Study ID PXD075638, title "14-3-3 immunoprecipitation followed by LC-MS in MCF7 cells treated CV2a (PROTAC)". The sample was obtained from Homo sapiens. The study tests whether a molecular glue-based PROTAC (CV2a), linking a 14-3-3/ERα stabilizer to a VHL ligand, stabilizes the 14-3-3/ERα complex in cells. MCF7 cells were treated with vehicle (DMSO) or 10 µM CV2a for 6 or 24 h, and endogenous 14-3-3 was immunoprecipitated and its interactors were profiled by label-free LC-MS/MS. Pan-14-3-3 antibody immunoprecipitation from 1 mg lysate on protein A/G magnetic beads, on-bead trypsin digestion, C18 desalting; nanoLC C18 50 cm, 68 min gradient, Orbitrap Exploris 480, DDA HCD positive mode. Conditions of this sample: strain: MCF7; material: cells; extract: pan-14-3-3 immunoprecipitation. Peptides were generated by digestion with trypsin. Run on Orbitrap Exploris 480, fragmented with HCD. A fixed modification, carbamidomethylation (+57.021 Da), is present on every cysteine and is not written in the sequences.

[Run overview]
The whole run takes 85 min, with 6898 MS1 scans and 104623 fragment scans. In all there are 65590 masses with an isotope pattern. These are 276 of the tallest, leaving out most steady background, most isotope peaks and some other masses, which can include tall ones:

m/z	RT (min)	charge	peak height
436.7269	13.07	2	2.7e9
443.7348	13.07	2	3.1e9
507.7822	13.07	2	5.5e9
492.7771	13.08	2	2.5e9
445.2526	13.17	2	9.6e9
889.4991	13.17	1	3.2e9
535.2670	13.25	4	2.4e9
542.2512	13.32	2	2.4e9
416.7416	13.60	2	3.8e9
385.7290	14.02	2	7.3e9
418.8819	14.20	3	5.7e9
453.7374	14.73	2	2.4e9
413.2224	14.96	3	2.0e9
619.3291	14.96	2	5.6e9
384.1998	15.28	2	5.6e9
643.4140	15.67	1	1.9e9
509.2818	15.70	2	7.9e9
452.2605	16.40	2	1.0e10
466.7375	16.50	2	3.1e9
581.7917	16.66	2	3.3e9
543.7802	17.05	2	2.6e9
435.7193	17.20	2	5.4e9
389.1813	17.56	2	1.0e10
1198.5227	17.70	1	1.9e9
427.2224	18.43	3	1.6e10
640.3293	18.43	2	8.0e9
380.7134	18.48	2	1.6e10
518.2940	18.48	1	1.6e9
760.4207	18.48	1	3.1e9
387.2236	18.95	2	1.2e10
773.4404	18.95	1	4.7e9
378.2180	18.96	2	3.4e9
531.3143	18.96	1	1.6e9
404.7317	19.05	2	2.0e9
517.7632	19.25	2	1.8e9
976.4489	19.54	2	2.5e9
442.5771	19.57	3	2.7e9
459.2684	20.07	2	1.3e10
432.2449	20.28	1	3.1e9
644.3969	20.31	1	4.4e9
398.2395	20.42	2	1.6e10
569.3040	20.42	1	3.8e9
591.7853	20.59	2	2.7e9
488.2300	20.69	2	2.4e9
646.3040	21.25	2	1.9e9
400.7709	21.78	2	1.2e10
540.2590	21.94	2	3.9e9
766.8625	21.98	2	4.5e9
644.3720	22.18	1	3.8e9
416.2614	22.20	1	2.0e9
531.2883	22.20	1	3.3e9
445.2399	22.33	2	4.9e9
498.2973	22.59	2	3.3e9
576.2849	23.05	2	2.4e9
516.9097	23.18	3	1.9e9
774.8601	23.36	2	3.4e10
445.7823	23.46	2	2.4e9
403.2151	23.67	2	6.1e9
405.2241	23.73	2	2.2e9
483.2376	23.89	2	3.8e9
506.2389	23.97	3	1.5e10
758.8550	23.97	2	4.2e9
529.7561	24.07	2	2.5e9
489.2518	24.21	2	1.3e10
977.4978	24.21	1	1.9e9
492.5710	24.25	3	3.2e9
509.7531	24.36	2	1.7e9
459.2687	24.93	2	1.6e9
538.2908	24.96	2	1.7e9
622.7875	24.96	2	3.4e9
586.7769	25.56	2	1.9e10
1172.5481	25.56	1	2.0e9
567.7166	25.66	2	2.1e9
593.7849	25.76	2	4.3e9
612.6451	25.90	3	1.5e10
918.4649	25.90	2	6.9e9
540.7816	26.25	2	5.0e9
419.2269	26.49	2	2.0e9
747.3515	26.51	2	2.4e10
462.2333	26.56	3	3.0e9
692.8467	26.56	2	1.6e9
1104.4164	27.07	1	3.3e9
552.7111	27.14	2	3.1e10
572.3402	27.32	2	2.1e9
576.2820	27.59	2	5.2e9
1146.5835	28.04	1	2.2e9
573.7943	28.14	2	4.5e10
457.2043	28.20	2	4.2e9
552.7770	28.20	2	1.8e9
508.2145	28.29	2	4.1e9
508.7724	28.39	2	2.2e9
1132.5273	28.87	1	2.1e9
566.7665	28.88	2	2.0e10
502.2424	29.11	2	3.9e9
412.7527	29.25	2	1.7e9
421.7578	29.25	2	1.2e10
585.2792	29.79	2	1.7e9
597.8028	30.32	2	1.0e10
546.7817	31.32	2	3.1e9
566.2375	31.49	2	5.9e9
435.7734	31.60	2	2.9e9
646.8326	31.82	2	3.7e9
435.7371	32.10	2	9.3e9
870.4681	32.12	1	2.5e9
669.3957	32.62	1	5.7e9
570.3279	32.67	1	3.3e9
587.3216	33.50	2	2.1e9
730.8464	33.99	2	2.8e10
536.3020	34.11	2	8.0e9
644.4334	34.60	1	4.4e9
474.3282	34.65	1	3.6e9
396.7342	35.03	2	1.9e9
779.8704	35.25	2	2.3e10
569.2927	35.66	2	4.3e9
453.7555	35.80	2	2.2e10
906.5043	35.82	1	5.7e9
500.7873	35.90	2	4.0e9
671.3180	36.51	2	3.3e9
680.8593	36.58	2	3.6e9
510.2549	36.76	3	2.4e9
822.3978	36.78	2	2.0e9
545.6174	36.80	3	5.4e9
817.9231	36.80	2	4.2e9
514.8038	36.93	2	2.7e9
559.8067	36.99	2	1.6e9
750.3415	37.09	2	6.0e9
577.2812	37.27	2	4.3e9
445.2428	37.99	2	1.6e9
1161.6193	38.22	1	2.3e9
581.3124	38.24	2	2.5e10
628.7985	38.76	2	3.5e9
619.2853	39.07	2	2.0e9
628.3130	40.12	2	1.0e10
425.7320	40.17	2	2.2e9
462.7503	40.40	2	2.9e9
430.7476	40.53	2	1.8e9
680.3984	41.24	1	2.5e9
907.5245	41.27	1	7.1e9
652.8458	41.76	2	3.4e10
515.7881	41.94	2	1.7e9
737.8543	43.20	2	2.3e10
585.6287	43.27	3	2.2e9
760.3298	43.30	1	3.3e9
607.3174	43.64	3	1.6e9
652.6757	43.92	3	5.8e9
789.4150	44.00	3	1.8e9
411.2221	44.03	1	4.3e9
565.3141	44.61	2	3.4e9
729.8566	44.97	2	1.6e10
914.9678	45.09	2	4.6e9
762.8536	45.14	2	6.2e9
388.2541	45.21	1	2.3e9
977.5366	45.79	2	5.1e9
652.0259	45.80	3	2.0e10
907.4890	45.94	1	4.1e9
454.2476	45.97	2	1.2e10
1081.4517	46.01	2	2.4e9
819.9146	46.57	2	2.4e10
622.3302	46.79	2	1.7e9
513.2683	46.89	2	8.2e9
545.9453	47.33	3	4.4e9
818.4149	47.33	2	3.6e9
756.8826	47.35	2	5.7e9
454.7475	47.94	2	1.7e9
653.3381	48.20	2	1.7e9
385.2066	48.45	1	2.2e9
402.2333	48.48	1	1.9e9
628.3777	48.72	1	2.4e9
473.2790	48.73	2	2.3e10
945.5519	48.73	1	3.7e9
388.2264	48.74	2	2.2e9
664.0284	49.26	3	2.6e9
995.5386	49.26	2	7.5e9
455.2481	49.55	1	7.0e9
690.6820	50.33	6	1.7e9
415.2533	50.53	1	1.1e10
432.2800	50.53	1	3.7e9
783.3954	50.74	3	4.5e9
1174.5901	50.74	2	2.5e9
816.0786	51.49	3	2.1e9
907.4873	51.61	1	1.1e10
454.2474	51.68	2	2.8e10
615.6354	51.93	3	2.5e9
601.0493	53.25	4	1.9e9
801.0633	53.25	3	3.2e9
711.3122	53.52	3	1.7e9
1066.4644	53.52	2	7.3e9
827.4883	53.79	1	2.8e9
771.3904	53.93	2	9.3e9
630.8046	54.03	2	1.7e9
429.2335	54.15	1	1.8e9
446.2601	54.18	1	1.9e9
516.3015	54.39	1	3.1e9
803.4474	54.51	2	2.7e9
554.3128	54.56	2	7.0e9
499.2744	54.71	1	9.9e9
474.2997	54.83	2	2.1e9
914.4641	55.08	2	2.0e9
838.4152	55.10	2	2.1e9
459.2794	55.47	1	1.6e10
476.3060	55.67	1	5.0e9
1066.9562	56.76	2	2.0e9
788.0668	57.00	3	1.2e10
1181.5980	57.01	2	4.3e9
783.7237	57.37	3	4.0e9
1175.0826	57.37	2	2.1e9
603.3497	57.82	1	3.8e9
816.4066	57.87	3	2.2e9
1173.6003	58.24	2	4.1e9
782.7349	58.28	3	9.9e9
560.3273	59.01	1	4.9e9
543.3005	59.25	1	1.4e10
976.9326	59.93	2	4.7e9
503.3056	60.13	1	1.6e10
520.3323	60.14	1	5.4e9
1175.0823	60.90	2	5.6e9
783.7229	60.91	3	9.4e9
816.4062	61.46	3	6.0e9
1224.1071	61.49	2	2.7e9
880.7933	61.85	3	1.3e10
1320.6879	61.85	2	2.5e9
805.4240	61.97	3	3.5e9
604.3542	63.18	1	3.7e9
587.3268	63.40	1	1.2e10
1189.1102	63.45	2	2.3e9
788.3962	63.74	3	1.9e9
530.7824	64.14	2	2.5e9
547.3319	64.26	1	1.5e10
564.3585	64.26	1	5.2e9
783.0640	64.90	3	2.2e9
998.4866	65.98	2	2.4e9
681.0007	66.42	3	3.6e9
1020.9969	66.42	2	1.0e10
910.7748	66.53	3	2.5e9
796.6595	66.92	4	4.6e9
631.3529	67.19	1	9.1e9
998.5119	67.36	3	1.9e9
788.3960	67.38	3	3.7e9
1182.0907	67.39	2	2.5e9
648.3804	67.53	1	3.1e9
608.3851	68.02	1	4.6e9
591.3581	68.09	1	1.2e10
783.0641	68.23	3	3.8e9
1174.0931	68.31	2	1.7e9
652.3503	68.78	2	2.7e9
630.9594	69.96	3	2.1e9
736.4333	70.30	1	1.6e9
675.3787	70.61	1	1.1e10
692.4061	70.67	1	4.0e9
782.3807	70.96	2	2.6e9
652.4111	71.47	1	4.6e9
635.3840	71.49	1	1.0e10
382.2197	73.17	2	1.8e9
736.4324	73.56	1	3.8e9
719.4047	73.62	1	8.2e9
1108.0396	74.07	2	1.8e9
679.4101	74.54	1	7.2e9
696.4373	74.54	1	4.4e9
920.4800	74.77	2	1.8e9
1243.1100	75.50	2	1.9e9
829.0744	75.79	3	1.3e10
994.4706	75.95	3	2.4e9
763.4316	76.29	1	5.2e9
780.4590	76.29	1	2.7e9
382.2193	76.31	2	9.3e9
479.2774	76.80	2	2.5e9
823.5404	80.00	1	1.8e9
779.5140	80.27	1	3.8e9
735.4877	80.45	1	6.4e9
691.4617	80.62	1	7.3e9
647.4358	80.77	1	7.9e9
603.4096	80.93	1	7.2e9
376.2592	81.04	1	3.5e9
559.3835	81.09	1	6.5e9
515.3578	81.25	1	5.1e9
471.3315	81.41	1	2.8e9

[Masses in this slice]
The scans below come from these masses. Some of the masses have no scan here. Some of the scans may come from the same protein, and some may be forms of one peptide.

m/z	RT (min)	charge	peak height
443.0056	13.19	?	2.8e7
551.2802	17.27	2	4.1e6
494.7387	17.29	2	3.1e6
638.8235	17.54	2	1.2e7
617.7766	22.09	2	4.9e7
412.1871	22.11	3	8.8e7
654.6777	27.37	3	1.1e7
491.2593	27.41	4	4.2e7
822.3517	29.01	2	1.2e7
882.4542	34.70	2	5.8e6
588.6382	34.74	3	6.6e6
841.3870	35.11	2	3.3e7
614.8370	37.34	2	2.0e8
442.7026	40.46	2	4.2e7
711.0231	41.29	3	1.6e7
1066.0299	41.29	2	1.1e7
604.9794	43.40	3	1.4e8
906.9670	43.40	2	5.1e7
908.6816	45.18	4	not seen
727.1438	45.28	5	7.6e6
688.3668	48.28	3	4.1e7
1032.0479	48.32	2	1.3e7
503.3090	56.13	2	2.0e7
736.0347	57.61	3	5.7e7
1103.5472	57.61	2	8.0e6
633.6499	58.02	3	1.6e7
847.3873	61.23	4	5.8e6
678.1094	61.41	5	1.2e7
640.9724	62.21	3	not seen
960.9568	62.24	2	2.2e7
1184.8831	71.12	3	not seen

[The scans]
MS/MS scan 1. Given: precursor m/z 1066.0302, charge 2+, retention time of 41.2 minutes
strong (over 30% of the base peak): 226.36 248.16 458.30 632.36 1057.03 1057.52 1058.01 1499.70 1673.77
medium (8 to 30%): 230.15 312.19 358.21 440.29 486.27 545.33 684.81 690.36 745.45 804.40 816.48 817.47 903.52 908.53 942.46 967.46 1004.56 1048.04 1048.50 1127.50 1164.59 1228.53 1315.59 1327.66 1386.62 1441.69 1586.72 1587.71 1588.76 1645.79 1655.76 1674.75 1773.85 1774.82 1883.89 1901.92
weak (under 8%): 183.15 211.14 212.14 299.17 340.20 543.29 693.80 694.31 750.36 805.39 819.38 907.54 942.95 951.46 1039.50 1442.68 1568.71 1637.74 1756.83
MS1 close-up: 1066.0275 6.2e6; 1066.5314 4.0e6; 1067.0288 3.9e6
Peaks accounted for: y2 +TK at 248.16 | y4 +PL at 458.30 | y5 +S at 545.33 | y6 +S at 632.36 | y7 +I at 745.45 | y8 +A at 816.48 | y9 +S at 903.52 | y10 +T at 1004.56 | y11 +C at 1164.59 | y12 +Y at 1327.66 | y13 +N at 1441.69 | y14 +F at 1588.76 | y15 +G at 1645.79 | y16 +Q at 1773.85 | y17 +Q at 1901.92 | y17^2 at 951.46 | b2 +SK(+14.02) at 230.15 | b3 +Q at 358.21 | b4 +Q at 486.27 | b5 +G at 543.29 | b6 +F at 690.36 | b7 +N at 804.40 | b8 +Y at 967.46 | b9 +C at 1127.50 | b10 +T at 1228.53 | b11 +S at 1315.59 | b12 +A at 1386.62 | b12^2 at 693.80 | b13 +I at 1499.70 | b13^2 at 750.36 | b14 +S at 1586.72 | b15 +S at 1673.77 | b17 +PL at 1883.89 | b17^2 at 942.46 | y4-H2O at 440.29 | y16-NH3 at 1756.83 | y17-NH3^2 at 942.95 | b2-H2O at 212.14 | b3-H2O at 340.20 | b12-H2O^2 at 684.81 | b14-H2O at 1568.71 | b15-H2O at 1655.76 | prec-H2O^2 at 1057.03 | prec-NH3^2 at 1057.52 | int. PL-CO at 183.15 | int. PL at 211.14 | int. PLT at 312.19
Peptide call: SK(+14.02)QQGFNYCTSAISSPLTK (confidence 0.90)
Source protein: A-kinase anchor protein 13 (AKAP13, Q12802)

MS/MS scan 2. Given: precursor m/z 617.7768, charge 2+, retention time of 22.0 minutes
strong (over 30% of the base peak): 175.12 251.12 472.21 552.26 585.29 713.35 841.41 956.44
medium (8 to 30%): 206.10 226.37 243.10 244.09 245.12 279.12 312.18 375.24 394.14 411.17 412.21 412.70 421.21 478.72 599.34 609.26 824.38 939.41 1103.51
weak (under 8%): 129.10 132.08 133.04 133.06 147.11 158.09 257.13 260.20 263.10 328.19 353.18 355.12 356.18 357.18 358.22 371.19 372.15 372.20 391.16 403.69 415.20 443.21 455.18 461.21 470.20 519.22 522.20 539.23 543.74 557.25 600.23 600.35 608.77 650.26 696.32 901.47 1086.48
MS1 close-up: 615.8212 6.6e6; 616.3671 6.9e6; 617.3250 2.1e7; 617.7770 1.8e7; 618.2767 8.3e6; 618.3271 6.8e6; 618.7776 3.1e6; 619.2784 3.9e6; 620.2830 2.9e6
Peaks accounted for: y1 +R at 175.12 | y2 +H at 312.18 | y3 +C at 472.21 | y4 +I at 585.29 | y5 +Q at 713.35 | y5^2 at 357.18 | y6 +Q at 841.41 | y6^2 at 421.21 | y7 +D at 956.44 | y7^2 at 478.72 | y8 +F at 1103.51 | y8^2 at 552.26 | b2 +MF at 279.12 | b3 +D at 394.14 | b4 +Q at 522.20 | b5 +Q at 650.26 | y1-NH3 at 158.09 | y3-NH3 at 455.18 | y5-NH3 at 696.32 | y6-NH3 at 824.38 | y6-NH3^2 at 412.70 | y7-NH3 at 939.41 | y7-NH3^2 at 470.20 | y8-NH3 at 1086.48 | y8-NH3^2 at 543.74 | a2 at 251.12 | prec-H2O^2 at 608.77 | prec-NH3^2 at 609.26 | int. DQ at 244.09 | int. QQ at 257.13 | int. FD at 263.10 | int. DQQ at 372.15 | int. FDQ at 391.16 | int. FDQQ at 519.22 | immonium C(cam) at 133.04
Peptide call: MFDQQICHR (confidence 0.99)
Source protein: A-kinase anchor protein 13 (AKAP13, Q12802)

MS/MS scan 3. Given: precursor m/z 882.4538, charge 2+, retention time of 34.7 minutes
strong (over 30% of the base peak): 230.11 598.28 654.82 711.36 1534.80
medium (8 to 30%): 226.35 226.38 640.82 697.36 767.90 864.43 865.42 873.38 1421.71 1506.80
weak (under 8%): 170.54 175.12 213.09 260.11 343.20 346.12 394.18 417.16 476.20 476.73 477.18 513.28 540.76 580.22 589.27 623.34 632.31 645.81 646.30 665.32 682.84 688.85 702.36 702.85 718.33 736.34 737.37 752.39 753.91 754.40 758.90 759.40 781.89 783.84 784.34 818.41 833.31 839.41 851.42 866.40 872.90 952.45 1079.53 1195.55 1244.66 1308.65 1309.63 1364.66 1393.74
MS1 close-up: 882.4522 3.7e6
Peaks accounted for: y2 +PN at 230.11 | y3 +I at 343.20 | b4 at 513.28 | b6 +SH at 737.37 | b7 +N at 851.42 | b8 +T at 952.45 | b8^2 at 476.73 | b9^2 +Q at 540.76 | b10 +D at 1195.55 | b10^2 at 598.28 | b11^2 +I at 654.82 | b12 +L at 1421.71 | b12^2 at 711.36 | b13 +I at 1534.80 | b13^2 at 767.90 | y2-NH3 at 213.09 | b10-H2O^2 at 589.27 | b11-H2O^2 at 645.81 | b11-NH3^2 at 646.30 | b12-H2O^2 at 702.36 | b12-NH3^2 at 702.85 | b13-H2O^2 at 758.90 | b13-NH3^2 at 759.40 | a13 at 1506.80
Peptide call: RENISHNTQDILIPN (confidence 0.99)
Source protein: A-kinase anchor protein 13 (AKAP13, Q12802)

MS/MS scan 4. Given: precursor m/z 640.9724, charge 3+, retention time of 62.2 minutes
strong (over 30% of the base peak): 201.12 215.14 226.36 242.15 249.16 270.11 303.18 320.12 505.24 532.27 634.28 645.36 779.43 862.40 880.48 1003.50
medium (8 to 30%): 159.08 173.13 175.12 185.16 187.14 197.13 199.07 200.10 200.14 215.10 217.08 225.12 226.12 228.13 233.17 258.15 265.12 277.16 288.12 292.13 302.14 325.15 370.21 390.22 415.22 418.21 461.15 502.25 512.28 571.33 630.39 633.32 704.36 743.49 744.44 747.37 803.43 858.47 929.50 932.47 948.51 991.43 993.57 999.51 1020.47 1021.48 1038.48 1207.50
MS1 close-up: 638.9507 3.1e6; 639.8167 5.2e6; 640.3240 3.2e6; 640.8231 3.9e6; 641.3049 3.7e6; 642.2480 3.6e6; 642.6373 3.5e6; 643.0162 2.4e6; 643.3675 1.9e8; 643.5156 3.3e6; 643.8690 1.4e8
Peaks accounted for: y1 +R at 175.12 | y2 +Q at 303.18 | y3 +D at 418.21 | y4 +S at 505.24 | y5 +E at 634.28 | y6 +L at 747.37 | y7 +D at 862.40 | y8 +E at 991.43 | y10 +SE at 1207.50 | b2 +VD at 215.10 | b3 +S at 302.14 | b4 +L at 415.22 | int. SEED at 461.15
Peptide call: VDSLVSLSEEDLESDQR (confidence 0.99)
Source protein: A-kinase anchor protein 13 (AKAP13, Q12802)

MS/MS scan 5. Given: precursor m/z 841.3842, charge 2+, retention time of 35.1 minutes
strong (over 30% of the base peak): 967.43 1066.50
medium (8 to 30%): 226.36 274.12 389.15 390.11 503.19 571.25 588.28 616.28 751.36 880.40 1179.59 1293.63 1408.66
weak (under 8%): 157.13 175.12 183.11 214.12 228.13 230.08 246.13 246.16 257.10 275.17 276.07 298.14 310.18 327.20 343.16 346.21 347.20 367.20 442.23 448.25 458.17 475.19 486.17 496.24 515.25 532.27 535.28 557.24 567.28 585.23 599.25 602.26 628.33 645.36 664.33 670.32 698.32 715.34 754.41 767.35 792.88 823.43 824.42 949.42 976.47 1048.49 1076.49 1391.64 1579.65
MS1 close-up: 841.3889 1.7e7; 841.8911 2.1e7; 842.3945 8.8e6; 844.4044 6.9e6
Peaks accounted for: y1 +R at 175.12 | y2 +A at 246.16 | y3 +T at 347.20 | y4 +T at 448.25 | y5 +S at 535.28 | y6 +E at 664.33 | y7 +S at 751.36 | y8 +E at 880.40 | y9 +S at 967.43 | y10 +V at 1066.50 | y11 +I at 1179.59 | y12 +N at 1293.63 | y13 +D at 1408.66 | b2 +LC at 274.12 | b3 +D at 389.15 | b4 +N at 503.19 | b5 +I at 616.28 | b6 +V at 715.34 | y9-H2O at 949.42 | y10-H2O at 1048.49 | y13-NH3 at 1391.64 | b4-NH3 at 486.17 | b5-NH3 at 599.25 | b6-NH3 at 698.32 | a2 at 246.13 | a4 at 475.19 | a5 at 588.28 | int. NI at 228.13 | int. DN at 230.08 | int. CD at 276.07 | int. NIV at 327.20 | int. DNI at 343.16 | int. CDN at 390.11 | int. DNIV at 442.23
Peptide call: LCDNIVSESESTTAR (confidence 0.90)
Source protein: A-kinase anchor protein 13 (AKAP13, Q12802)

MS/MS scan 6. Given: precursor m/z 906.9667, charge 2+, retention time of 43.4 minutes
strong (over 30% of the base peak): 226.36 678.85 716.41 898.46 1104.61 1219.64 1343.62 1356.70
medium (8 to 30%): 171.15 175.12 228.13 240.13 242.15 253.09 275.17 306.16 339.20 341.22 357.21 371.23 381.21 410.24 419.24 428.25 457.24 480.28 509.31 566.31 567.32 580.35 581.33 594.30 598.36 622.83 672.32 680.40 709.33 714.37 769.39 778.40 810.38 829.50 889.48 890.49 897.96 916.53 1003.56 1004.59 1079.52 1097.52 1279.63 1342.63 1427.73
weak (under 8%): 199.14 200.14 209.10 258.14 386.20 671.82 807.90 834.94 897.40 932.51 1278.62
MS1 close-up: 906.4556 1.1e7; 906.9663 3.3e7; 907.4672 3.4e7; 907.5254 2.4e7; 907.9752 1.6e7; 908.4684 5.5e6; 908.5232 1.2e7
Peaks accounted for: y1 +R at 175.12 | y2 +M at 306.16 | y3 +I at 419.24 | y6 +PTV at 716.41 | y7 +L at 829.50 | y8 +S at 916.53 | y9 +S at 1003.56 | y10 +T at 1104.61 | y11 +D at 1219.64 | y12 +H at 1356.70 | y12^2 at 678.85 | y13 +A at 1427.73 | y13^2 at 714.37 | y14^2 +Q at 778.40 | y15^2 +L at 834.94 | b3 +GSL at 258.14 | b4 +Q at 386.20 | b5 +A at 457.24 | b6 +H at 594.30 | b7 +D at 709.33 | b8 +T at 810.38 | b9 +S at 897.40 | b11 +SL at 1097.52 | y14-H2O^2 at 769.39 | b3-H2O at 240.13 | b11-H2O at 1079.52 | a6 at 566.31 | prec-H2O^2 at 897.96 | prec-NH3^2 at 898.46 | int. AH at 209.10 | int. LQ at 242.15 | int. HD at 253.09
Peptide call: GSLQAHDTSSLPTVIMR (confidence 0.99)
Source protein: A-kinase anchor protein 13 (AKAP13, Q12802)

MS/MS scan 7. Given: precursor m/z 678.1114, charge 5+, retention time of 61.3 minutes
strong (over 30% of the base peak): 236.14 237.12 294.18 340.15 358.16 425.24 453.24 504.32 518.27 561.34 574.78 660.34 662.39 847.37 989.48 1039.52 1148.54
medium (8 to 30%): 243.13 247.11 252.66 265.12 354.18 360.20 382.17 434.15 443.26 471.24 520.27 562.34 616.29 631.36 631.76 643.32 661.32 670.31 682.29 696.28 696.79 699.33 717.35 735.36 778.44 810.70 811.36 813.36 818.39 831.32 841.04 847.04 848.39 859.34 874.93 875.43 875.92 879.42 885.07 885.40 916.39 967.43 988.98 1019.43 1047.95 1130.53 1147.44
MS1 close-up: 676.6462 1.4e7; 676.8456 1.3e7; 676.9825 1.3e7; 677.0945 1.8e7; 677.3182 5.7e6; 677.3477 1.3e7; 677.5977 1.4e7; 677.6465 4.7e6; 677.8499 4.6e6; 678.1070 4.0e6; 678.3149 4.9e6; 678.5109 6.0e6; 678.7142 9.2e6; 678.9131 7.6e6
Peaks accounted for: y2 +FK at 294.18 | y4 +PI at 504.32 | y4^2 at 252.66 | y5 +G at 561.34 | y6 +T at 662.39 | y11 at 1148.54 | y11^2 at 574.78 | y22^3 at 813.36 | y23^3 +T at 847.04 | b2 +EL at 243.13 | b3 +D at 358.16 | b4 +I at 471.24 | b6 +YT at 735.36 | y11-H2O at 1130.53 | b3-H2O at 340.15 | b4-H2O at 453.24 | b5-H2O at 616.29 | b6-H2O at 717.35 | int. YT-CO at 237.12 | int. YT-H2O at 247.11 | int. YT at 265.12
Peptide call: ELDIYTLTSESDSHHEHPFPGDGCTGPIFK (confidence 0.90)
Source protein: A-kinase anchor protein 13 (AKAP13, Q12802)

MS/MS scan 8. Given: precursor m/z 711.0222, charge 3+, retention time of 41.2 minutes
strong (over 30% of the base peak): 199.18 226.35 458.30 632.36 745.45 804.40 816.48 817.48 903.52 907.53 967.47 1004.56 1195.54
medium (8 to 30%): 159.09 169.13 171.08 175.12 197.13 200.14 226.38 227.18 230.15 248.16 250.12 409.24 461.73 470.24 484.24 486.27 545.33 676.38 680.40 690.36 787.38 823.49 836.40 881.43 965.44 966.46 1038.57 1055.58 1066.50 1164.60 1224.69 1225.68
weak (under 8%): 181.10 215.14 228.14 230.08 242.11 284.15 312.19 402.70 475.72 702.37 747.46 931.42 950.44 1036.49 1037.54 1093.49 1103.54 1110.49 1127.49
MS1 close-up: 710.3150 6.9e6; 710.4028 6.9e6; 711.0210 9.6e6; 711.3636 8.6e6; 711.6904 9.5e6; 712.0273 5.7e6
Same neutral mass as scan 1, at another charge and at about the same time. Shared peaks include scan 1's y4, y5, y6, y7, y8, y9, y10 and y11.
Peaks accounted for: y2 +TK at 248.16 | y4 +PL at 458.30 | y5 +S at 545.33 | y6 +S at 632.36 | y7 +I at 745.45 | y8 +A at 816.48 | y9 +S at 903.52 | y10 +T at 1004.56 | y11 +C at 1164.60 | b2 +SK(+14.02) at 230.15 | b4 +QQ at 486.27 | b6 +GF at 690.36 | b7 +N at 804.40 | b7^2 at 402.70 | b8 +Y at 967.47 | b8^2 at 484.24 | b9 +C at 1127.49 | b7-NH3 at 787.38 | b8-NH3 at 950.44 | b8-NH3^2 at 475.72 | int. LT-H2O at 197.13 | int. LT at 215.14 | int. PLT at 312.19
Peptide call: SK(+14.02)QQGFNYCTSAISSPLTK (confidence 0.85)
Source protein: A-kinase anchor protein 13 (AKAP13, Q12802)

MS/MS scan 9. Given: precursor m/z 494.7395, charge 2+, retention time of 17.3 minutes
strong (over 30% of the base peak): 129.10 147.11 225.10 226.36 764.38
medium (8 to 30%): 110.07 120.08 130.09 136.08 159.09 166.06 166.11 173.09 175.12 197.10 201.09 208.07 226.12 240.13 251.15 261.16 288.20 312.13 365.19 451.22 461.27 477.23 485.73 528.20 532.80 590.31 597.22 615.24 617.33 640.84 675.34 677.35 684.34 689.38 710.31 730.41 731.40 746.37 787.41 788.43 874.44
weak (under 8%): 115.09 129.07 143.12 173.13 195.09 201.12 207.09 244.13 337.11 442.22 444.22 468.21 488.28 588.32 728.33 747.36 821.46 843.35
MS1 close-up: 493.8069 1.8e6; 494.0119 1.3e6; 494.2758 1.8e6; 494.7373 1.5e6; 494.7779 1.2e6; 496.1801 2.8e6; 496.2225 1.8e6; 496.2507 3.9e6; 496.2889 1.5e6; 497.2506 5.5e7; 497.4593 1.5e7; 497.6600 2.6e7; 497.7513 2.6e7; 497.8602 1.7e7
Peaks accounted for: y1 +K at 147.11 | y2 +N at 261.16 | y4 +SL at 461.27 | y6 +TD at 677.35 | y7 +S at 764.38 | y8^2 +H at 451.22 | b2 +SH at 225.10 | b3 +S at 312.13 | b5 +TD at 528.20 | b6 +S at 615.24 | b7 +L at 728.33 | y1-H2O at 129.10 | y1-NH3 at 130.09 | y2-NH3 at 244.13 | y7-H2O at 746.37 | y8-H2O^2 at 442.22 | b6-H2O at 597.22 | b7-H2O at 710.31 | a2 at 197.10 | prec-H2O^2 at 485.73 | int. SL-CO at 173.13 | int. SL at 201.12 | immonium H at 110.07
Peptide call: SHSTDSLNK (confidence 0.99)
Source protein: A-kinase anchor protein 13 (AKAP13, Q12802)

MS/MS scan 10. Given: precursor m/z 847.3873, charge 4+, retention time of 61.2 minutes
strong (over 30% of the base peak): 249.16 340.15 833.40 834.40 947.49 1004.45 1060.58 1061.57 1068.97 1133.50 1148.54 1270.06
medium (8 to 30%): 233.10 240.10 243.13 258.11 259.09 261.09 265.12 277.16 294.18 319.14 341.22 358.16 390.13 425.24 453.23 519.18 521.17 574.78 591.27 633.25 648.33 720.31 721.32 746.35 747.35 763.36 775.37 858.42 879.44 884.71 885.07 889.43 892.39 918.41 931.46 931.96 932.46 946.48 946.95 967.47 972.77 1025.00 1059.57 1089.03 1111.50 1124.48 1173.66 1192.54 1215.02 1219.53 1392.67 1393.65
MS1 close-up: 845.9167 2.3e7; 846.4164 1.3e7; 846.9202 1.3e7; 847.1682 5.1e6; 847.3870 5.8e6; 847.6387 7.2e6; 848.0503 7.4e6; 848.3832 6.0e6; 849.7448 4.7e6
The same neutral mass as scan 7, in a different charge state and at about the same time. The peaks in common include that scan's b2, b3, y2, y11 and y11^2.
Peaks accounted for: y2 +FK at 294.18 | y8 at 879.44 | y11 +PGD at 1148.54 | y11^2 at 574.78 | y13 +PF at 1392.67 | y20^2 at 1111.50 | y22^2 +SE at 1219.53 | y23^2 +T at 1270.06 | y25^3 +TL at 918.41 | y26^3 +Y at 972.77 | b2 +EL at 243.13 | b3 +D at 358.16 | y2-NH3 at 277.16 | b3-H2O at 340.15 | b4-H2O at 453.23
Peptide call: ELDIYTLTSESDSHHEHPFPGDGCTGPIFK (confidence 0.90)
Source protein: A-kinase anchor protein 13 (AKAP13, Q12802)
Probably mixed in: MEEEILLLEDQNSK [z=2] - b2 at 261.09 | b3 at 390.13 | b4 at 519.18 | y5 at 591.27 | y7 at 833.40 | y8 at 946.48 | y9 at 1059.57

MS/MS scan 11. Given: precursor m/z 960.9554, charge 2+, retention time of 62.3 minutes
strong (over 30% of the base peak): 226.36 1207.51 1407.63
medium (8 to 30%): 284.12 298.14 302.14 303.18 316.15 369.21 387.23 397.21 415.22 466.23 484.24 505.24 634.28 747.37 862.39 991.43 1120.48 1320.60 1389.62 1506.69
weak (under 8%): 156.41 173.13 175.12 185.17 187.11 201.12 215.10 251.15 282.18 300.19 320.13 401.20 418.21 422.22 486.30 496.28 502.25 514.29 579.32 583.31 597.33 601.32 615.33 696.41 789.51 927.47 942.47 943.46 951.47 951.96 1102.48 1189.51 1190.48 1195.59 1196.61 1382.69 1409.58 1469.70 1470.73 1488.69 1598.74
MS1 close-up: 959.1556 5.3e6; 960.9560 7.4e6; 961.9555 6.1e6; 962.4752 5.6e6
The same neutral mass as scan 4, in a different charge state and at about the same time. The peaks in common include that scan's y2, y3, y4, y5, y6, y7, y8 and y10.
Peaks accounted for: y1 +R at 175.12 | y2 +Q at 303.18 | y3 +D at 418.21 | y4 +S at 505.24 | y5 +E at 634.28 | y6 +L at 747.37 | y7 +D at 862.39 | y8 +E at 991.43 | y9 +E at 1120.48 | y10 +S at 1207.51 | y11 +L at 1320.60 | y12 +S at 1407.63 | y13 +V at 1506.69 | b2 +VD at 215.10 | b3 +S at 302.14 | b4 +L at 415.22 | b5 +V at 514.29 | b6 +S at 601.32 | y9-H2O at 1102.48 | y10-H2O at 1189.51 | y10-NH3 at 1190.48 | y12-H2O at 1389.62 | y13-H2O at 1488.69 | b3-H2O at 284.12 | b4-H2O at 397.21 | b5-H2O at 496.28 | b6-H2O at 583.31 | a2 at 187.11 | a4 at 387.23 | a5 at 486.30 | int. SL-CO at 173.13 | int. SL at 201.12 | int. SLV-H2O at 282.18 | int. DSL-H2O at 298.14 | int. SLV at 300.19 | int. DSL at 316.15
Peptide call: VDSLVSLSEEDLESDQR (confidence 0.99)
Source protein: A-kinase anchor protein 13 (AKAP13, Q12802)

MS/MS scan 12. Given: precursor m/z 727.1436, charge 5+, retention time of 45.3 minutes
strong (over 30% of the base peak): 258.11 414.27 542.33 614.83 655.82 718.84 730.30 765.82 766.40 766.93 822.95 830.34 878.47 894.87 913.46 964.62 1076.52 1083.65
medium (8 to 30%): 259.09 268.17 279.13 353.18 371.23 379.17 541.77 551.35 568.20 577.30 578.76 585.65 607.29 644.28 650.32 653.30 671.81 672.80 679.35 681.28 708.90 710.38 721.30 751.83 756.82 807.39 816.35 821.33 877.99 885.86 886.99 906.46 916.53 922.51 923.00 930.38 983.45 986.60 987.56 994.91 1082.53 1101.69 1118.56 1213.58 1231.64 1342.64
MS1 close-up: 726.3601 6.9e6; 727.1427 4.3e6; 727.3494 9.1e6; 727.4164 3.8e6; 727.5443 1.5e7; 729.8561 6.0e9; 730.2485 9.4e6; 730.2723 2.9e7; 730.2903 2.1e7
Peaks accounted for: y4 at 414.27 | y5 +Q at 542.33 | y9 at 964.62 | y10 +H at 1101.69 | y10^2 at 551.35 | y13^2 +DEA at 708.90 | y15^2 +ID at 822.95 | y16^2 +Q at 886.99 | y17^2 +A at 922.51 | b11^2 at 578.76 | b12^2 +M at 644.28 | b13^2 +G at 672.80 | b14^2 +D at 730.30 | b15^2 +A at 765.82 | b16^2 +E at 830.34 | b17^2 +E at 894.87 | b18^2 +A at 930.38 | y16-H2O^2 at 877.99 | y16-NH3^2 at 878.47 | b14-H2O^2 at 721.30 | b15-H2O^2 at 756.82 | b16-H2O^2 at 821.33 | b17-H2O^2 at 885.86 | int. EGA at 258.11 | int. PVA at 268.17
Peptide call: GKLEGADHSCTMGDAEEAQIDDEAHPVLLQPVAK (confidence 0.90)
Source protein: A-kinase anchor protein 13 (AKAP13, Q12802)

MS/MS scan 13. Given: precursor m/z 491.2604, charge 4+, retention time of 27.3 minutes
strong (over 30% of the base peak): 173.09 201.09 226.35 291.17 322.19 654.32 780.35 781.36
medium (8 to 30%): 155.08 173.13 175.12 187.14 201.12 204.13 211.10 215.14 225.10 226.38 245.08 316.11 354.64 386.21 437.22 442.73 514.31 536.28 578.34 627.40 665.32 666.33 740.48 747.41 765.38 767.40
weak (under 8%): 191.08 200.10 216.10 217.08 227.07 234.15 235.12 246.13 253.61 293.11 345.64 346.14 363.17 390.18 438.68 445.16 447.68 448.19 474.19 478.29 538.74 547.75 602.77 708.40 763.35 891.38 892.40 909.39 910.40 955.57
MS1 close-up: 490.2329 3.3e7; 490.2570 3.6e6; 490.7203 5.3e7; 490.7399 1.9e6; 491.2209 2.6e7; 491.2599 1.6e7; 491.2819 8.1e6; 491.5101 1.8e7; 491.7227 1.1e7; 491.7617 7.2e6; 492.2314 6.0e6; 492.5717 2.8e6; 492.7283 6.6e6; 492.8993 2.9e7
Peaks accounted for: y1 +R at 175.12 | y3 +PN at 386.21 | y4 +K at 514.31 | y5 +L at 627.40 | y6 +I at 740.48 | y8 +SQ at 955.57 | y8^2 at 478.29 | y10^2 +SL at 578.34 | b2 +HS at 225.10 | b5^2 +SHG at 253.61 | b7^2 +SD at 354.64 | b9^2 +VS at 447.68 | b11^2 +LS at 547.75 | b7-H2O^2 at 345.64 | b9-H2O^2 at 438.68 | b11-H2O^2 at 538.74 | b12-H2O^2 at 602.77
Peptide call: HSSHGSDVSLSQILKPNR (confidence 0.90)
Source protein: A-kinase anchor protein 13 (AKAP13, Q12802)

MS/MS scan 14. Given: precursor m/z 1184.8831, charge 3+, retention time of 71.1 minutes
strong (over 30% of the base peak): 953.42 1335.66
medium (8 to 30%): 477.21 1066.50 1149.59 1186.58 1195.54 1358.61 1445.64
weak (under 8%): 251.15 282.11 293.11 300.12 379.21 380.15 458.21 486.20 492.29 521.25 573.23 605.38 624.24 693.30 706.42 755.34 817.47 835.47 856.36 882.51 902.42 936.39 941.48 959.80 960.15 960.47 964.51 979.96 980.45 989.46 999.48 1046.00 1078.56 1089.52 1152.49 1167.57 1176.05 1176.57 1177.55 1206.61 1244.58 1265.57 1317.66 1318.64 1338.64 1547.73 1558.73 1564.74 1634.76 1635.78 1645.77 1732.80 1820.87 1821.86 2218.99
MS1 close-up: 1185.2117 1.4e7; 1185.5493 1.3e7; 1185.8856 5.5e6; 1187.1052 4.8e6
Peaks accounted for: y4 at 521.25 | y6 +GD at 693.30 | y7 +Y at 856.36 | y8 +P at 953.42 | y8^2 at 477.21 | y9 +I at 1066.50 | y10 +E at 1195.54 | y11 +Y at 1358.61 | y12 +S at 1445.64 | y13 +L at 1558.73 | y14 +S at 1645.77 | y15 +S at 1732.80 | b2 +LH at 251.15 | b3 +Q at 379.21 | b4 +L at 492.29 | b5 +L at 605.38 | b6 +T at 706.42 | b7 +E at 835.47 | b8 +E at 964.51 | b9 +N at 1078.56 | b10 +A at 1149.59 | b11 +G at 1206.61 | b12 +E at 1335.66 | b14 +PD at 1547.73 | b15 +S at 1634.76 | y8-NH3 at 936.39 | b7-H2O at 817.47 | b12-H2O at 1317.66 | b12-NH3 at 1318.64 | b16-NH3^2 at 902.42 | b19-NH3^2 at 1046.00 | int. PDS-H2O at 282.11 | int. YE at 293.11 | int. PDS at 300.12 | int. SYE at 380.15 | int. PDSW at 486.20 | int. PDSWS at 573.23
Peptide call: LHQLLTEENAGEPDSWSSLSYEIPYGDCSVR (confidence 0.99)
Source protein: A-kinase anchor protein 13 (AKAP13, Q12802)

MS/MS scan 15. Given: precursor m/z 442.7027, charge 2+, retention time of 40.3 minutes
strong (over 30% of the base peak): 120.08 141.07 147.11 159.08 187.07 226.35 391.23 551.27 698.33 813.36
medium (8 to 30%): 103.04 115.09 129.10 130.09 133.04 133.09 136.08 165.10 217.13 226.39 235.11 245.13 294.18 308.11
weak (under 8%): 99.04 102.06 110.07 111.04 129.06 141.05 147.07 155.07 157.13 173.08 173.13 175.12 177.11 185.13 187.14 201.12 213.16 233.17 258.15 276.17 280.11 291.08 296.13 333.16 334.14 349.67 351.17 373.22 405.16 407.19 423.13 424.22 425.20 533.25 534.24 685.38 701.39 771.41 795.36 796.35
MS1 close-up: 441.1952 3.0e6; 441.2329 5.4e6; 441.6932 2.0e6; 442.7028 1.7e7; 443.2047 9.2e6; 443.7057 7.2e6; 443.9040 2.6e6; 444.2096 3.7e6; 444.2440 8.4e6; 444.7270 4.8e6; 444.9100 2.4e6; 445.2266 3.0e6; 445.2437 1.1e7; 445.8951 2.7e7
Peaks accounted for: y1 +K at 147.11 | y2 +F at 294.18 | y3 +P at 391.23 | y4 +C at 551.27 | y5 +F at 698.33 | y5^2 at 349.67 | y6 +D at 813.36 | b2 +AD at 187.07 | b3 +F at 334.14 | y1-H2O at 129.10 | y1-NH3 at 130.09 | y2-H2O at 276.17 | y3-H2O at 373.22 | y4-H2O at 533.25 | y4-NH3 at 534.24 | y6-H2O at 795.36 | a2 at 159.08 | int. PF-CO at 217.13 | int. PF at 245.13 | int. FC-CO at 280.11 | int. FC at 308.11 | immonium F at 120.08 | immonium C(cam) at 133.04
Peptide call: ADFCPFK (confidence 0.99)
Source protein: A-kinase anchor protein 13 (AKAP13, Q12802)

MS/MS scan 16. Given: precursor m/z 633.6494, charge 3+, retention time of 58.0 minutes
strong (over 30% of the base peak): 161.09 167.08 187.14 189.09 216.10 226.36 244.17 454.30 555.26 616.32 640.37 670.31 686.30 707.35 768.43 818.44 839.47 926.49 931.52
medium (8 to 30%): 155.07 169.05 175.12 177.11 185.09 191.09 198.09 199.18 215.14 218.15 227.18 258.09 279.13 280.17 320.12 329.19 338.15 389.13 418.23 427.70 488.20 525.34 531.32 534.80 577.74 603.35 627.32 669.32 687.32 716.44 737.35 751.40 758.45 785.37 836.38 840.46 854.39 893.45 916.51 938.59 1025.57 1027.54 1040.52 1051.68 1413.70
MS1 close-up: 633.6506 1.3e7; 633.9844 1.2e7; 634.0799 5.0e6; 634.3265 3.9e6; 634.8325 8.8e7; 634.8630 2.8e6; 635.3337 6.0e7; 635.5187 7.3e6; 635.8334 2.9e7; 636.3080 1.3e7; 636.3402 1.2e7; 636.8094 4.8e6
Peaks accounted for: y2 +PK at 244.17 | y4 +PL at 454.30 | y5 +A at 525.34 | y6 +D at 640.37 | y7 +Q at 768.43 | y8 +A at 839.47 | y9 +S at 926.49 | y10 +V at 1025.57 | y13 +PCM at 1413.70 | y13^2 at 707.35 | b2 +ST at 189.09 | y7-NH3 at 751.40 | a2 at 161.09 | int. PCM at 389.13 | int. PCMV at 488.20 | int. PSLPC at 555.26 | int. PSLPCM at 686.30
Peptide call: STPSLPCMVSAQDAPLPK (confidence 0.99)
Source protein: A-kinase anchor protein 13 (AKAP13, Q12802)

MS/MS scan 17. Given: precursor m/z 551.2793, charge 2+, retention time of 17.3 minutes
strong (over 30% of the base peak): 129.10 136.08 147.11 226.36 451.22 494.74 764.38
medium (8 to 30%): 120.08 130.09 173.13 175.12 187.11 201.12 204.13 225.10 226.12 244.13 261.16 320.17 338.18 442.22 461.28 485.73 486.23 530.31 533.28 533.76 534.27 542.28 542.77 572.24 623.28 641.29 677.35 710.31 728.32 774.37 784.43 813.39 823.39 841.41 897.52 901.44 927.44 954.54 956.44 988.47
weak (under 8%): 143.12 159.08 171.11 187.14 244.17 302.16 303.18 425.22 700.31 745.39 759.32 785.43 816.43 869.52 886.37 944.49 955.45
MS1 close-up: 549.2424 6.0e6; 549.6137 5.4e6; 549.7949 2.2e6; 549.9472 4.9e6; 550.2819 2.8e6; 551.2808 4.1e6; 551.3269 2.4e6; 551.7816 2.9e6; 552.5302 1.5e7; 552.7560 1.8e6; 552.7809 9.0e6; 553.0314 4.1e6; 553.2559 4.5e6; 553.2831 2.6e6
Compared with scan 9, this peptide measures about 113.08 Da heavier. The two peak together, so the shorter may have broken off the longer in the ion source. Recurring here: scan 9's y1, y2, y4, y6, y7 and y8^2. Shifted by that mass: scan 9's b2 to 338.18 (b3 here), b3 to 425.22 (b4 here), b5 to 641.29 (b6 here), b6 to 728.32 (b7 here), b7 to 841.41 (b8 here).
Peaks accounted for: y1 +K at 147.11 | y2 +N at 261.16 | y4 +SL at 461.28 | y6 +TD at 677.35 | y7 +S at 764.38 | y8 +H at 901.44 | y8^2 at 451.22 | y9 +S at 988.47 | y9^2 at 494.74 | b2 +LS at 201.12 | b3 +H at 338.18 | b4 +S at 425.22 | b6 +TD at 641.29 | b7 +S at 728.32 | b8 +L at 841.41 | b9 +N at 955.45 | y1-H2O at 129.10 | y1-NH3 at 130.09 | y2-NH3 at 244.13 | y8-H2O^2 at 442.22 | y9-H2O^2 at 485.73 | y9-NH3^2 at 486.23 | b3-H2O at 320.17 | b6-H2O at 623.28 | b7-H2O at 710.31 | b8-H2O at 823.39 | a2 at 173.13 | prec-H2O^2 at 542.28 | prec-NH3^2 at 542.77 | int. SH at 225.10
Peptide call: LSHSTDSLNK (confidence 0.99)
Source protein: A-kinase anchor protein 13 (AKAP13, Q12802)

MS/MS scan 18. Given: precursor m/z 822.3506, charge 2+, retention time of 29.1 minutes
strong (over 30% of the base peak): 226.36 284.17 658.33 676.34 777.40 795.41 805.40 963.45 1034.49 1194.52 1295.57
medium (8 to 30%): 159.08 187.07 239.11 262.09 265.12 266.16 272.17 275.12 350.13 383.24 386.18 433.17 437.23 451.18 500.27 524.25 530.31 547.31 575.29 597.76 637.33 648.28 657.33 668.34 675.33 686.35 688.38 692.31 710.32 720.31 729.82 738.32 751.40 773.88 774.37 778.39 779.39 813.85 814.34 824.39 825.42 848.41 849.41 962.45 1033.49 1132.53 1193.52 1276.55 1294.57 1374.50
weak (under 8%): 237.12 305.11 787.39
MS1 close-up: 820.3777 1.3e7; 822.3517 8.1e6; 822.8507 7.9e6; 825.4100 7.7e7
Peaks accounted for: y2 +HK at 284.17 | y3 +V at 383.24 | y4 +F at 530.31 | y6 +SA at 688.38 | y7 +C at 848.41 | y8 +N at 962.45 | y9 +A at 1033.49 | y10 +C at 1193.52 | y11 +T at 1294.57 | b2 +DA at 187.07 | b3 +Y at 350.13 | b4 +T at 451.18 | y2-H2O at 266.16 | y11-H2O at 1276.55 | y12-H2O^2 at 720.31 | b4-H2O at 433.17 | a2 at 159.08 | prec-NH3^2 at 813.85
Peptide call: DAYTCANCSAFVHK (confidence 0.99)
Source protein: A-kinase anchor protein 13 (AKAP13, Q12802)

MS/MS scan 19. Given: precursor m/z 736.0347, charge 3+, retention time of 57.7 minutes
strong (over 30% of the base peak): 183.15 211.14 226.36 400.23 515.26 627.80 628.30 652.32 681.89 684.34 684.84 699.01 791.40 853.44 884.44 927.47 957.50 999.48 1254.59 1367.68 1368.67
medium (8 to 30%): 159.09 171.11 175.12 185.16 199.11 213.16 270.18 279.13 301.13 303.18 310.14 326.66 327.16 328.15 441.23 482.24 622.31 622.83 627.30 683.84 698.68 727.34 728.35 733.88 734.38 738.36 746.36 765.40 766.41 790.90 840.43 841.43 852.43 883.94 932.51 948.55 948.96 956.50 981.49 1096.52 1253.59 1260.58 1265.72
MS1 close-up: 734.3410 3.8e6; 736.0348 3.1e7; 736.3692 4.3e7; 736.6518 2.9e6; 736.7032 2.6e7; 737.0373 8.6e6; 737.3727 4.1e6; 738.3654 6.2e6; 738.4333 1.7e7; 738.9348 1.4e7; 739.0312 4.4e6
Peaks accounted for: y1 +R at 175.12 | y4 +AGP at 400.23 | y5 +D at 515.26 | y6 +H at 652.32 | y6^2 at 326.66 | y7 +L at 765.40 | y8 +S at 852.43 | y12 at 1253.59 | y12^2 at 627.30 | y13^2 +L at 683.84 | b2 +LP at 211.14 | b4 +TE at 441.23 | b7 +WNV at 840.43 | y9-NH3^2 at 482.24 | a2 at 183.15 | int. VLG at 270.18 | int. PTE-H2O at 310.14 | int. PTE at 328.15 | int. PTEWNV at 727.34 | immonium W at 159.09
Peptide call: LPTEWNVLGTDQSLHDAGPR (confidence 0.99)
Source protein: A-kinase anchor protein 13 (AKAP13, Q12802)

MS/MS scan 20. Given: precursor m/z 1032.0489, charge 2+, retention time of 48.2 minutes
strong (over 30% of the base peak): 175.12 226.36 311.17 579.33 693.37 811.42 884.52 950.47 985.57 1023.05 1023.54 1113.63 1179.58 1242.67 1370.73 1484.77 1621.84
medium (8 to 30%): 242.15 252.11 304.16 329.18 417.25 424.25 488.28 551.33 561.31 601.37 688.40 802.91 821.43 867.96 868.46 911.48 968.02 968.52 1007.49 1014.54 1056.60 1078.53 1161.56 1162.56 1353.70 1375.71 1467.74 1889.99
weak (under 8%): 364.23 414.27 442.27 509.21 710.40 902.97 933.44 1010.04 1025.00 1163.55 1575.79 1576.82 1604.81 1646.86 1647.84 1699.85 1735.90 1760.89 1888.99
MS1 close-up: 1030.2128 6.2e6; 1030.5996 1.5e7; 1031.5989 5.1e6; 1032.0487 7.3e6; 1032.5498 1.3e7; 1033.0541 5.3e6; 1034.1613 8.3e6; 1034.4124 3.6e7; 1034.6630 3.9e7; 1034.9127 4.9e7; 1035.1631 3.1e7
Peaks accounted for: y1 +R at 175.12 | y2 +E at 304.16 | y3 +L at 417.25 | y4 +A at 488.28 | y5 +L at 601.37 | y6 +S at 688.40 | y8 +PV at 884.52 | y9 +T at 985.57 | y10 +A at 1056.60 | y11 +G at 1113.63 | y12 +E at 1242.67 | y13 +Q at 1370.73 | y14 +N at 1484.77 | y15 +H at 1621.84 | y15^2 at 811.42 | y16^2 +I at 867.96 | y17^2 +S at 911.48 | y18^2 +L at 968.02 | b3 +GAL at 242.15 | b4 +S at 329.18 | b5 +I at 442.27 | b6 +H at 579.33 | b7 +N at 693.37 | b8 +Q at 821.43 | b9 +E at 950.47 | b10 +G at 1007.49 | b11 +A at 1078.53 | b12 +T at 1179.58 | b14 +PV at 1375.71 | b17 +SLA at 1646.86 | b19 +LE at 1888.99 | y13-NH3 at 1353.70 | y14-NH3 at 1467.74 | y15-NH3 at 1604.81 | y15-NH3^2 at 802.91 | y17-NH3^2 at 902.97 | b4-H2O at 311.17 | b5-H2O at 424.25 | b6-H2O at 561.31 | b9-NH3 at 933.44 | b12-H2O at 1161.56 | b12-NH3 at 1162.56 | a5 at 414.27 | a6 at 551.33 | prec-H2O^2 at 1023.05 | prec-NH3^2 at 1023.54 | int. HN at 252.11 | int. HNQE at 509.21 | y16^2 M+1 at 868.46 | y18^2 M+1 at 968.52 | b19 M+1 at 1889.99
Peptide call: GALSIHNQEGATPVSLALER (confidence 0.99)
Source protein: A-kinase anchor protein 13 (AKAP13, Q12802)

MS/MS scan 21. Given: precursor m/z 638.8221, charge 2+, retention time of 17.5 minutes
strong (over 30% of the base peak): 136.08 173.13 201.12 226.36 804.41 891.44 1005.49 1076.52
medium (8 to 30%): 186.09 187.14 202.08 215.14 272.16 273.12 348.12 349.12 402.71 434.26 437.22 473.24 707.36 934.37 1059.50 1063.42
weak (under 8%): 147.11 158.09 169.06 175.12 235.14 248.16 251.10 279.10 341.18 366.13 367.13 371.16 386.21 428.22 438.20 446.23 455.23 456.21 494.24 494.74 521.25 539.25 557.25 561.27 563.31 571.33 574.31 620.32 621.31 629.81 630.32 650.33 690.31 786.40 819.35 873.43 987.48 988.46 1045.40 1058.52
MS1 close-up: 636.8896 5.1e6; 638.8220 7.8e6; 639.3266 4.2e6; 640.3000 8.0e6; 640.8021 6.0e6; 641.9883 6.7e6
Peaks accounted for: y1 +K at 147.11 | y2 +T at 248.16 | y4 +SV at 434.26 | y6 +SE at 650.33 | y7 +G at 707.36 | y8 +P at 804.41 | y8^2 at 402.71 | y9 +S at 891.44 | y9^2 at 446.23 | y10 +N at 1005.49 | y11 +A at 1076.52 | b2 +SL at 201.12 | b3 +A at 272.16 | b4 +N at 386.21 | b5 +S at 473.24 | y8-H2O at 786.40 | y9-H2O at 873.43 | y9-H2O^2 at 437.22 | y10-H2O at 987.48 | y10-NH3 at 988.46 | y10-H2O^2 at 494.24 | y10-NH3^2 at 494.74 | y11-H2O at 1058.52 | y11-NH3 at 1059.50 | b5-H2O at 455.23 | b5-NH3 at 456.21 | a2 at 173.13 | prec-H2O^2 at 629.81 | prec-NH3^2 at 630.32 | int. AN-CO at 158.09 | int. AN at 186.09 | int. NS at 202.08 | int. ANS at 273.12 | int. PGSE at 371.16
Peptide call: SLANSPGSESVTK (confidence 0.99)
Source protein: A-kinase anchor protein 13 (AKAP13, Q12802)

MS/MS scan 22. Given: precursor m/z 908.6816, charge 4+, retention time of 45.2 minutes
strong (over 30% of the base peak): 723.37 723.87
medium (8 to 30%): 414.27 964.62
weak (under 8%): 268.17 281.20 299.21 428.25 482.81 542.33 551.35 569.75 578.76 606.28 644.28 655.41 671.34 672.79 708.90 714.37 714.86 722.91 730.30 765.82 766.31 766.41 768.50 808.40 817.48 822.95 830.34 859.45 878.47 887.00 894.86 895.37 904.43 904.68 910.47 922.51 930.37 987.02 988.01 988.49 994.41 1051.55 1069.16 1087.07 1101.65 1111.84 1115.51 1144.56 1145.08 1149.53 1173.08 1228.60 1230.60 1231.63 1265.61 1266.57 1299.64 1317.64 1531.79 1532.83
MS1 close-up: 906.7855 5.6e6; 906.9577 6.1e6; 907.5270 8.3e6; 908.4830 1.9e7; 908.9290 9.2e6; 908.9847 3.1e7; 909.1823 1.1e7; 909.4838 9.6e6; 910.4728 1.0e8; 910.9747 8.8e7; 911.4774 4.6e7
Same neutral mass as scan 12, in a different charge state and at about the same time. Shared peaks include scan 12's y4, y5, y9, y10^2, y13^2, y15^2, y16^2 and y17^2.
Peaks accounted for: y4 at 414.27 | y5 +Q at 542.33 | y6 +L at 655.41 | y7 +L at 768.50 | y9 +PV at 964.62 | y9^2 at 482.81 | y10^2 +H at 551.35 | y13^2 +DEA at 708.90 | y14^2 +D at 766.41 | y15^2 +I at 822.95 | y16^2 +Q at 887.00 | y17^2 +A at 922.51 | y18^2 +E at 987.02 | y19^2 +E at 1051.55 | y20^2 +A at 1087.07 | y21^2 +D at 1144.56 | y22^2 +G at 1173.08 | y31^3 at 1111.84 | y32^3 +L at 1149.53 | b3 +GKL at 299.21 | b4 +E at 428.25 | b7 +GAD at 671.34 | b8 +H at 808.40 | b11^2 +SCT at 578.76 | b12^2 +M at 644.28 | b13^2 +G at 672.79 | b14^2 +D at 730.30 | b15^2 +A at 765.82 | b16^2 +E at 830.34 | b17^2 +E at 894.86 | b18^2 +A at 930.37 | b19^2 +Q at 994.41 | y16-NH3^2 at 878.47 | b3-H2O at 281.20 | b11-H2O^2 at 569.75 | prec-NH3^4 at 904.43 | int. PVA at 268.17 | b17^2 M+1 at 895.37 | prec-NH3^4 M+1 at 904.68
Peptide call: GKLEGADHSCTMGDAEEAQIDDEAHPVLLQPVAK (confidence 0.99)
Source protein: A-kinase anchor protein 13 (AKAP13, Q12802)

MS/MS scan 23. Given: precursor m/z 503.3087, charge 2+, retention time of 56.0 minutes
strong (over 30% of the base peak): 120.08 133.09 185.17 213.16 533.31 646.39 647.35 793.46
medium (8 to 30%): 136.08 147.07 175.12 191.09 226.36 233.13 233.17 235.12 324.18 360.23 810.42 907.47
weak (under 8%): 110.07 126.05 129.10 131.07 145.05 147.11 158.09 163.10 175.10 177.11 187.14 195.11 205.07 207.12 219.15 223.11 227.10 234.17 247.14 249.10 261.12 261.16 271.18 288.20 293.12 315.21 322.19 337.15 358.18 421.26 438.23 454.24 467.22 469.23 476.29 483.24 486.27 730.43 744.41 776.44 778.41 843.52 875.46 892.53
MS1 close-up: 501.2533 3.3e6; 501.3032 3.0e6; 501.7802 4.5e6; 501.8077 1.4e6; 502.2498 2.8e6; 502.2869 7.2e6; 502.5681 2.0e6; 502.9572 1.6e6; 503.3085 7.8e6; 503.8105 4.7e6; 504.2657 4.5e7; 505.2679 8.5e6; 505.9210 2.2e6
Peaks accounted for: y1 +R at 175.12 | y2 +L at 288.20 | y5 +GST at 533.31 | y6 +L at 646.39 | y7 +F at 793.46 | y8 +V at 892.53 | b2 +LV at 213.16 | b3 +F at 360.23 | y1-NH3 at 158.09 | y2-NH3 at 271.18 | y7-NH3 at 776.44 | a2 at 185.17 | int. VF-CO at 219.15 | int. FL-CO at 233.17 | int. VF at 247.14 | int. FL at 261.16 | immonium F at 120.08
Peptide call: LVFLGSTLR (confidence 0.99)
Source protein: A-kinase anchor protein 13 (AKAP13, Q12802)

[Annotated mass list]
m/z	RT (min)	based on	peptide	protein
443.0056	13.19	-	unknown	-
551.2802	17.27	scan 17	LSHSTDSLNK	AKAP13
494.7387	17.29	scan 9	SHSTDSLNK	AKAP13
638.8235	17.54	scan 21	SLANSPGSESVTK	AKAP13
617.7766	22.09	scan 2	MFDQQICHR	AKAP13
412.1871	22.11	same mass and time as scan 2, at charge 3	MFDQQICHR	AKAP13
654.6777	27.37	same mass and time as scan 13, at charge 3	HSSHGSDVSLSQILKPNR	AKAP13
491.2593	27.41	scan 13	HSSHGSDVSLSQILKPNR	AKAP13
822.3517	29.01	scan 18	DAYTCANCSAFVHK	AKAP13
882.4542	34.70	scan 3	RENISHNTQDILIPN	AKAP13
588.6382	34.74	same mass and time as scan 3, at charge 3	RENISHNTQDILIPN	AKAP13
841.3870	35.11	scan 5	LCDNIVSESESTTAR	AKAP13
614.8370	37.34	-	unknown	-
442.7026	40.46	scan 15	ADFCPFK	AKAP13
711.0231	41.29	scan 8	SK(+14.02)QQGFNYCTSAISSPLTK	AKAP13
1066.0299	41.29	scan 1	SK(+14.02)QQGFNYCTSAISSPLTK	AKAP13
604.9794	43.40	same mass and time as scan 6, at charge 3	GSLQAHDTSSLPTVIMR	AKAP13
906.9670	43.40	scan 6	GSLQAHDTSSLPTVIMR	AKAP13
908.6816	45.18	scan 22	GKLEGADHSCTMGDAEEAQIDDEAHPVLLQPVAK	AKAP13
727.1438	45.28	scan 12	GKLEGADHSCTMGDAEEAQIDDEAHPVLLQPVAK	AKAP13
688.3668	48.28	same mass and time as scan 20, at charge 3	GALSIHNQEGATPVSLALER	AKAP13
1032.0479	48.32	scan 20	GALSIHNQEGATPVSLALER	AKAP13
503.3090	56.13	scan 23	LVFLGSTLR	AKAP13
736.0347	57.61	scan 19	LPTEWNVLGTDQSLHDAGPR	AKAP13
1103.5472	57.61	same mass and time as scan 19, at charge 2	LPTEWNVLGTDQSLHDAGPR	AKAP13
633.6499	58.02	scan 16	STPSLPCMVSAQDAPLPK	AKAP13
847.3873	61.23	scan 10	ELDIYTLTSESDSHHEHPFPGDGCTGPIFK	AKAP13
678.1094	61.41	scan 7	ELDIYTLTSESDSHHEHPFPGDGCTGPIFK	AKAP13
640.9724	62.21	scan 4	VDSLVSLSEEDLESDQR	AKAP13
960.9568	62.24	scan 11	VDSLVSLSEEDLESDQR	AKAP13
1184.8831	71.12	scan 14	LHQLLTEENAGEPDSWSSLSYEIPYGDCSVR	AKAP13

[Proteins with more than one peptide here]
- Scans 1, 2, 3, 4, 5, 6, 7, 8, 9, 10, 11, 12, 13, 14, 15, 16, 17, 18, 19, 20, 21, 22 and 23: 19 peptides of A-kinase anchor protein 13 (AKAP13, Q12802). These scans cover residues 34-42, 145-164, 191-210, 215-245, 249-278, 682-696, 729-735, 786-798, 1105-1119, 1160-1193, 1226-1243, 1484-1501, 1640-1656, 1660-1687, 1816-1829, 1848-1864 and 1926-1935 of its 2813 residues.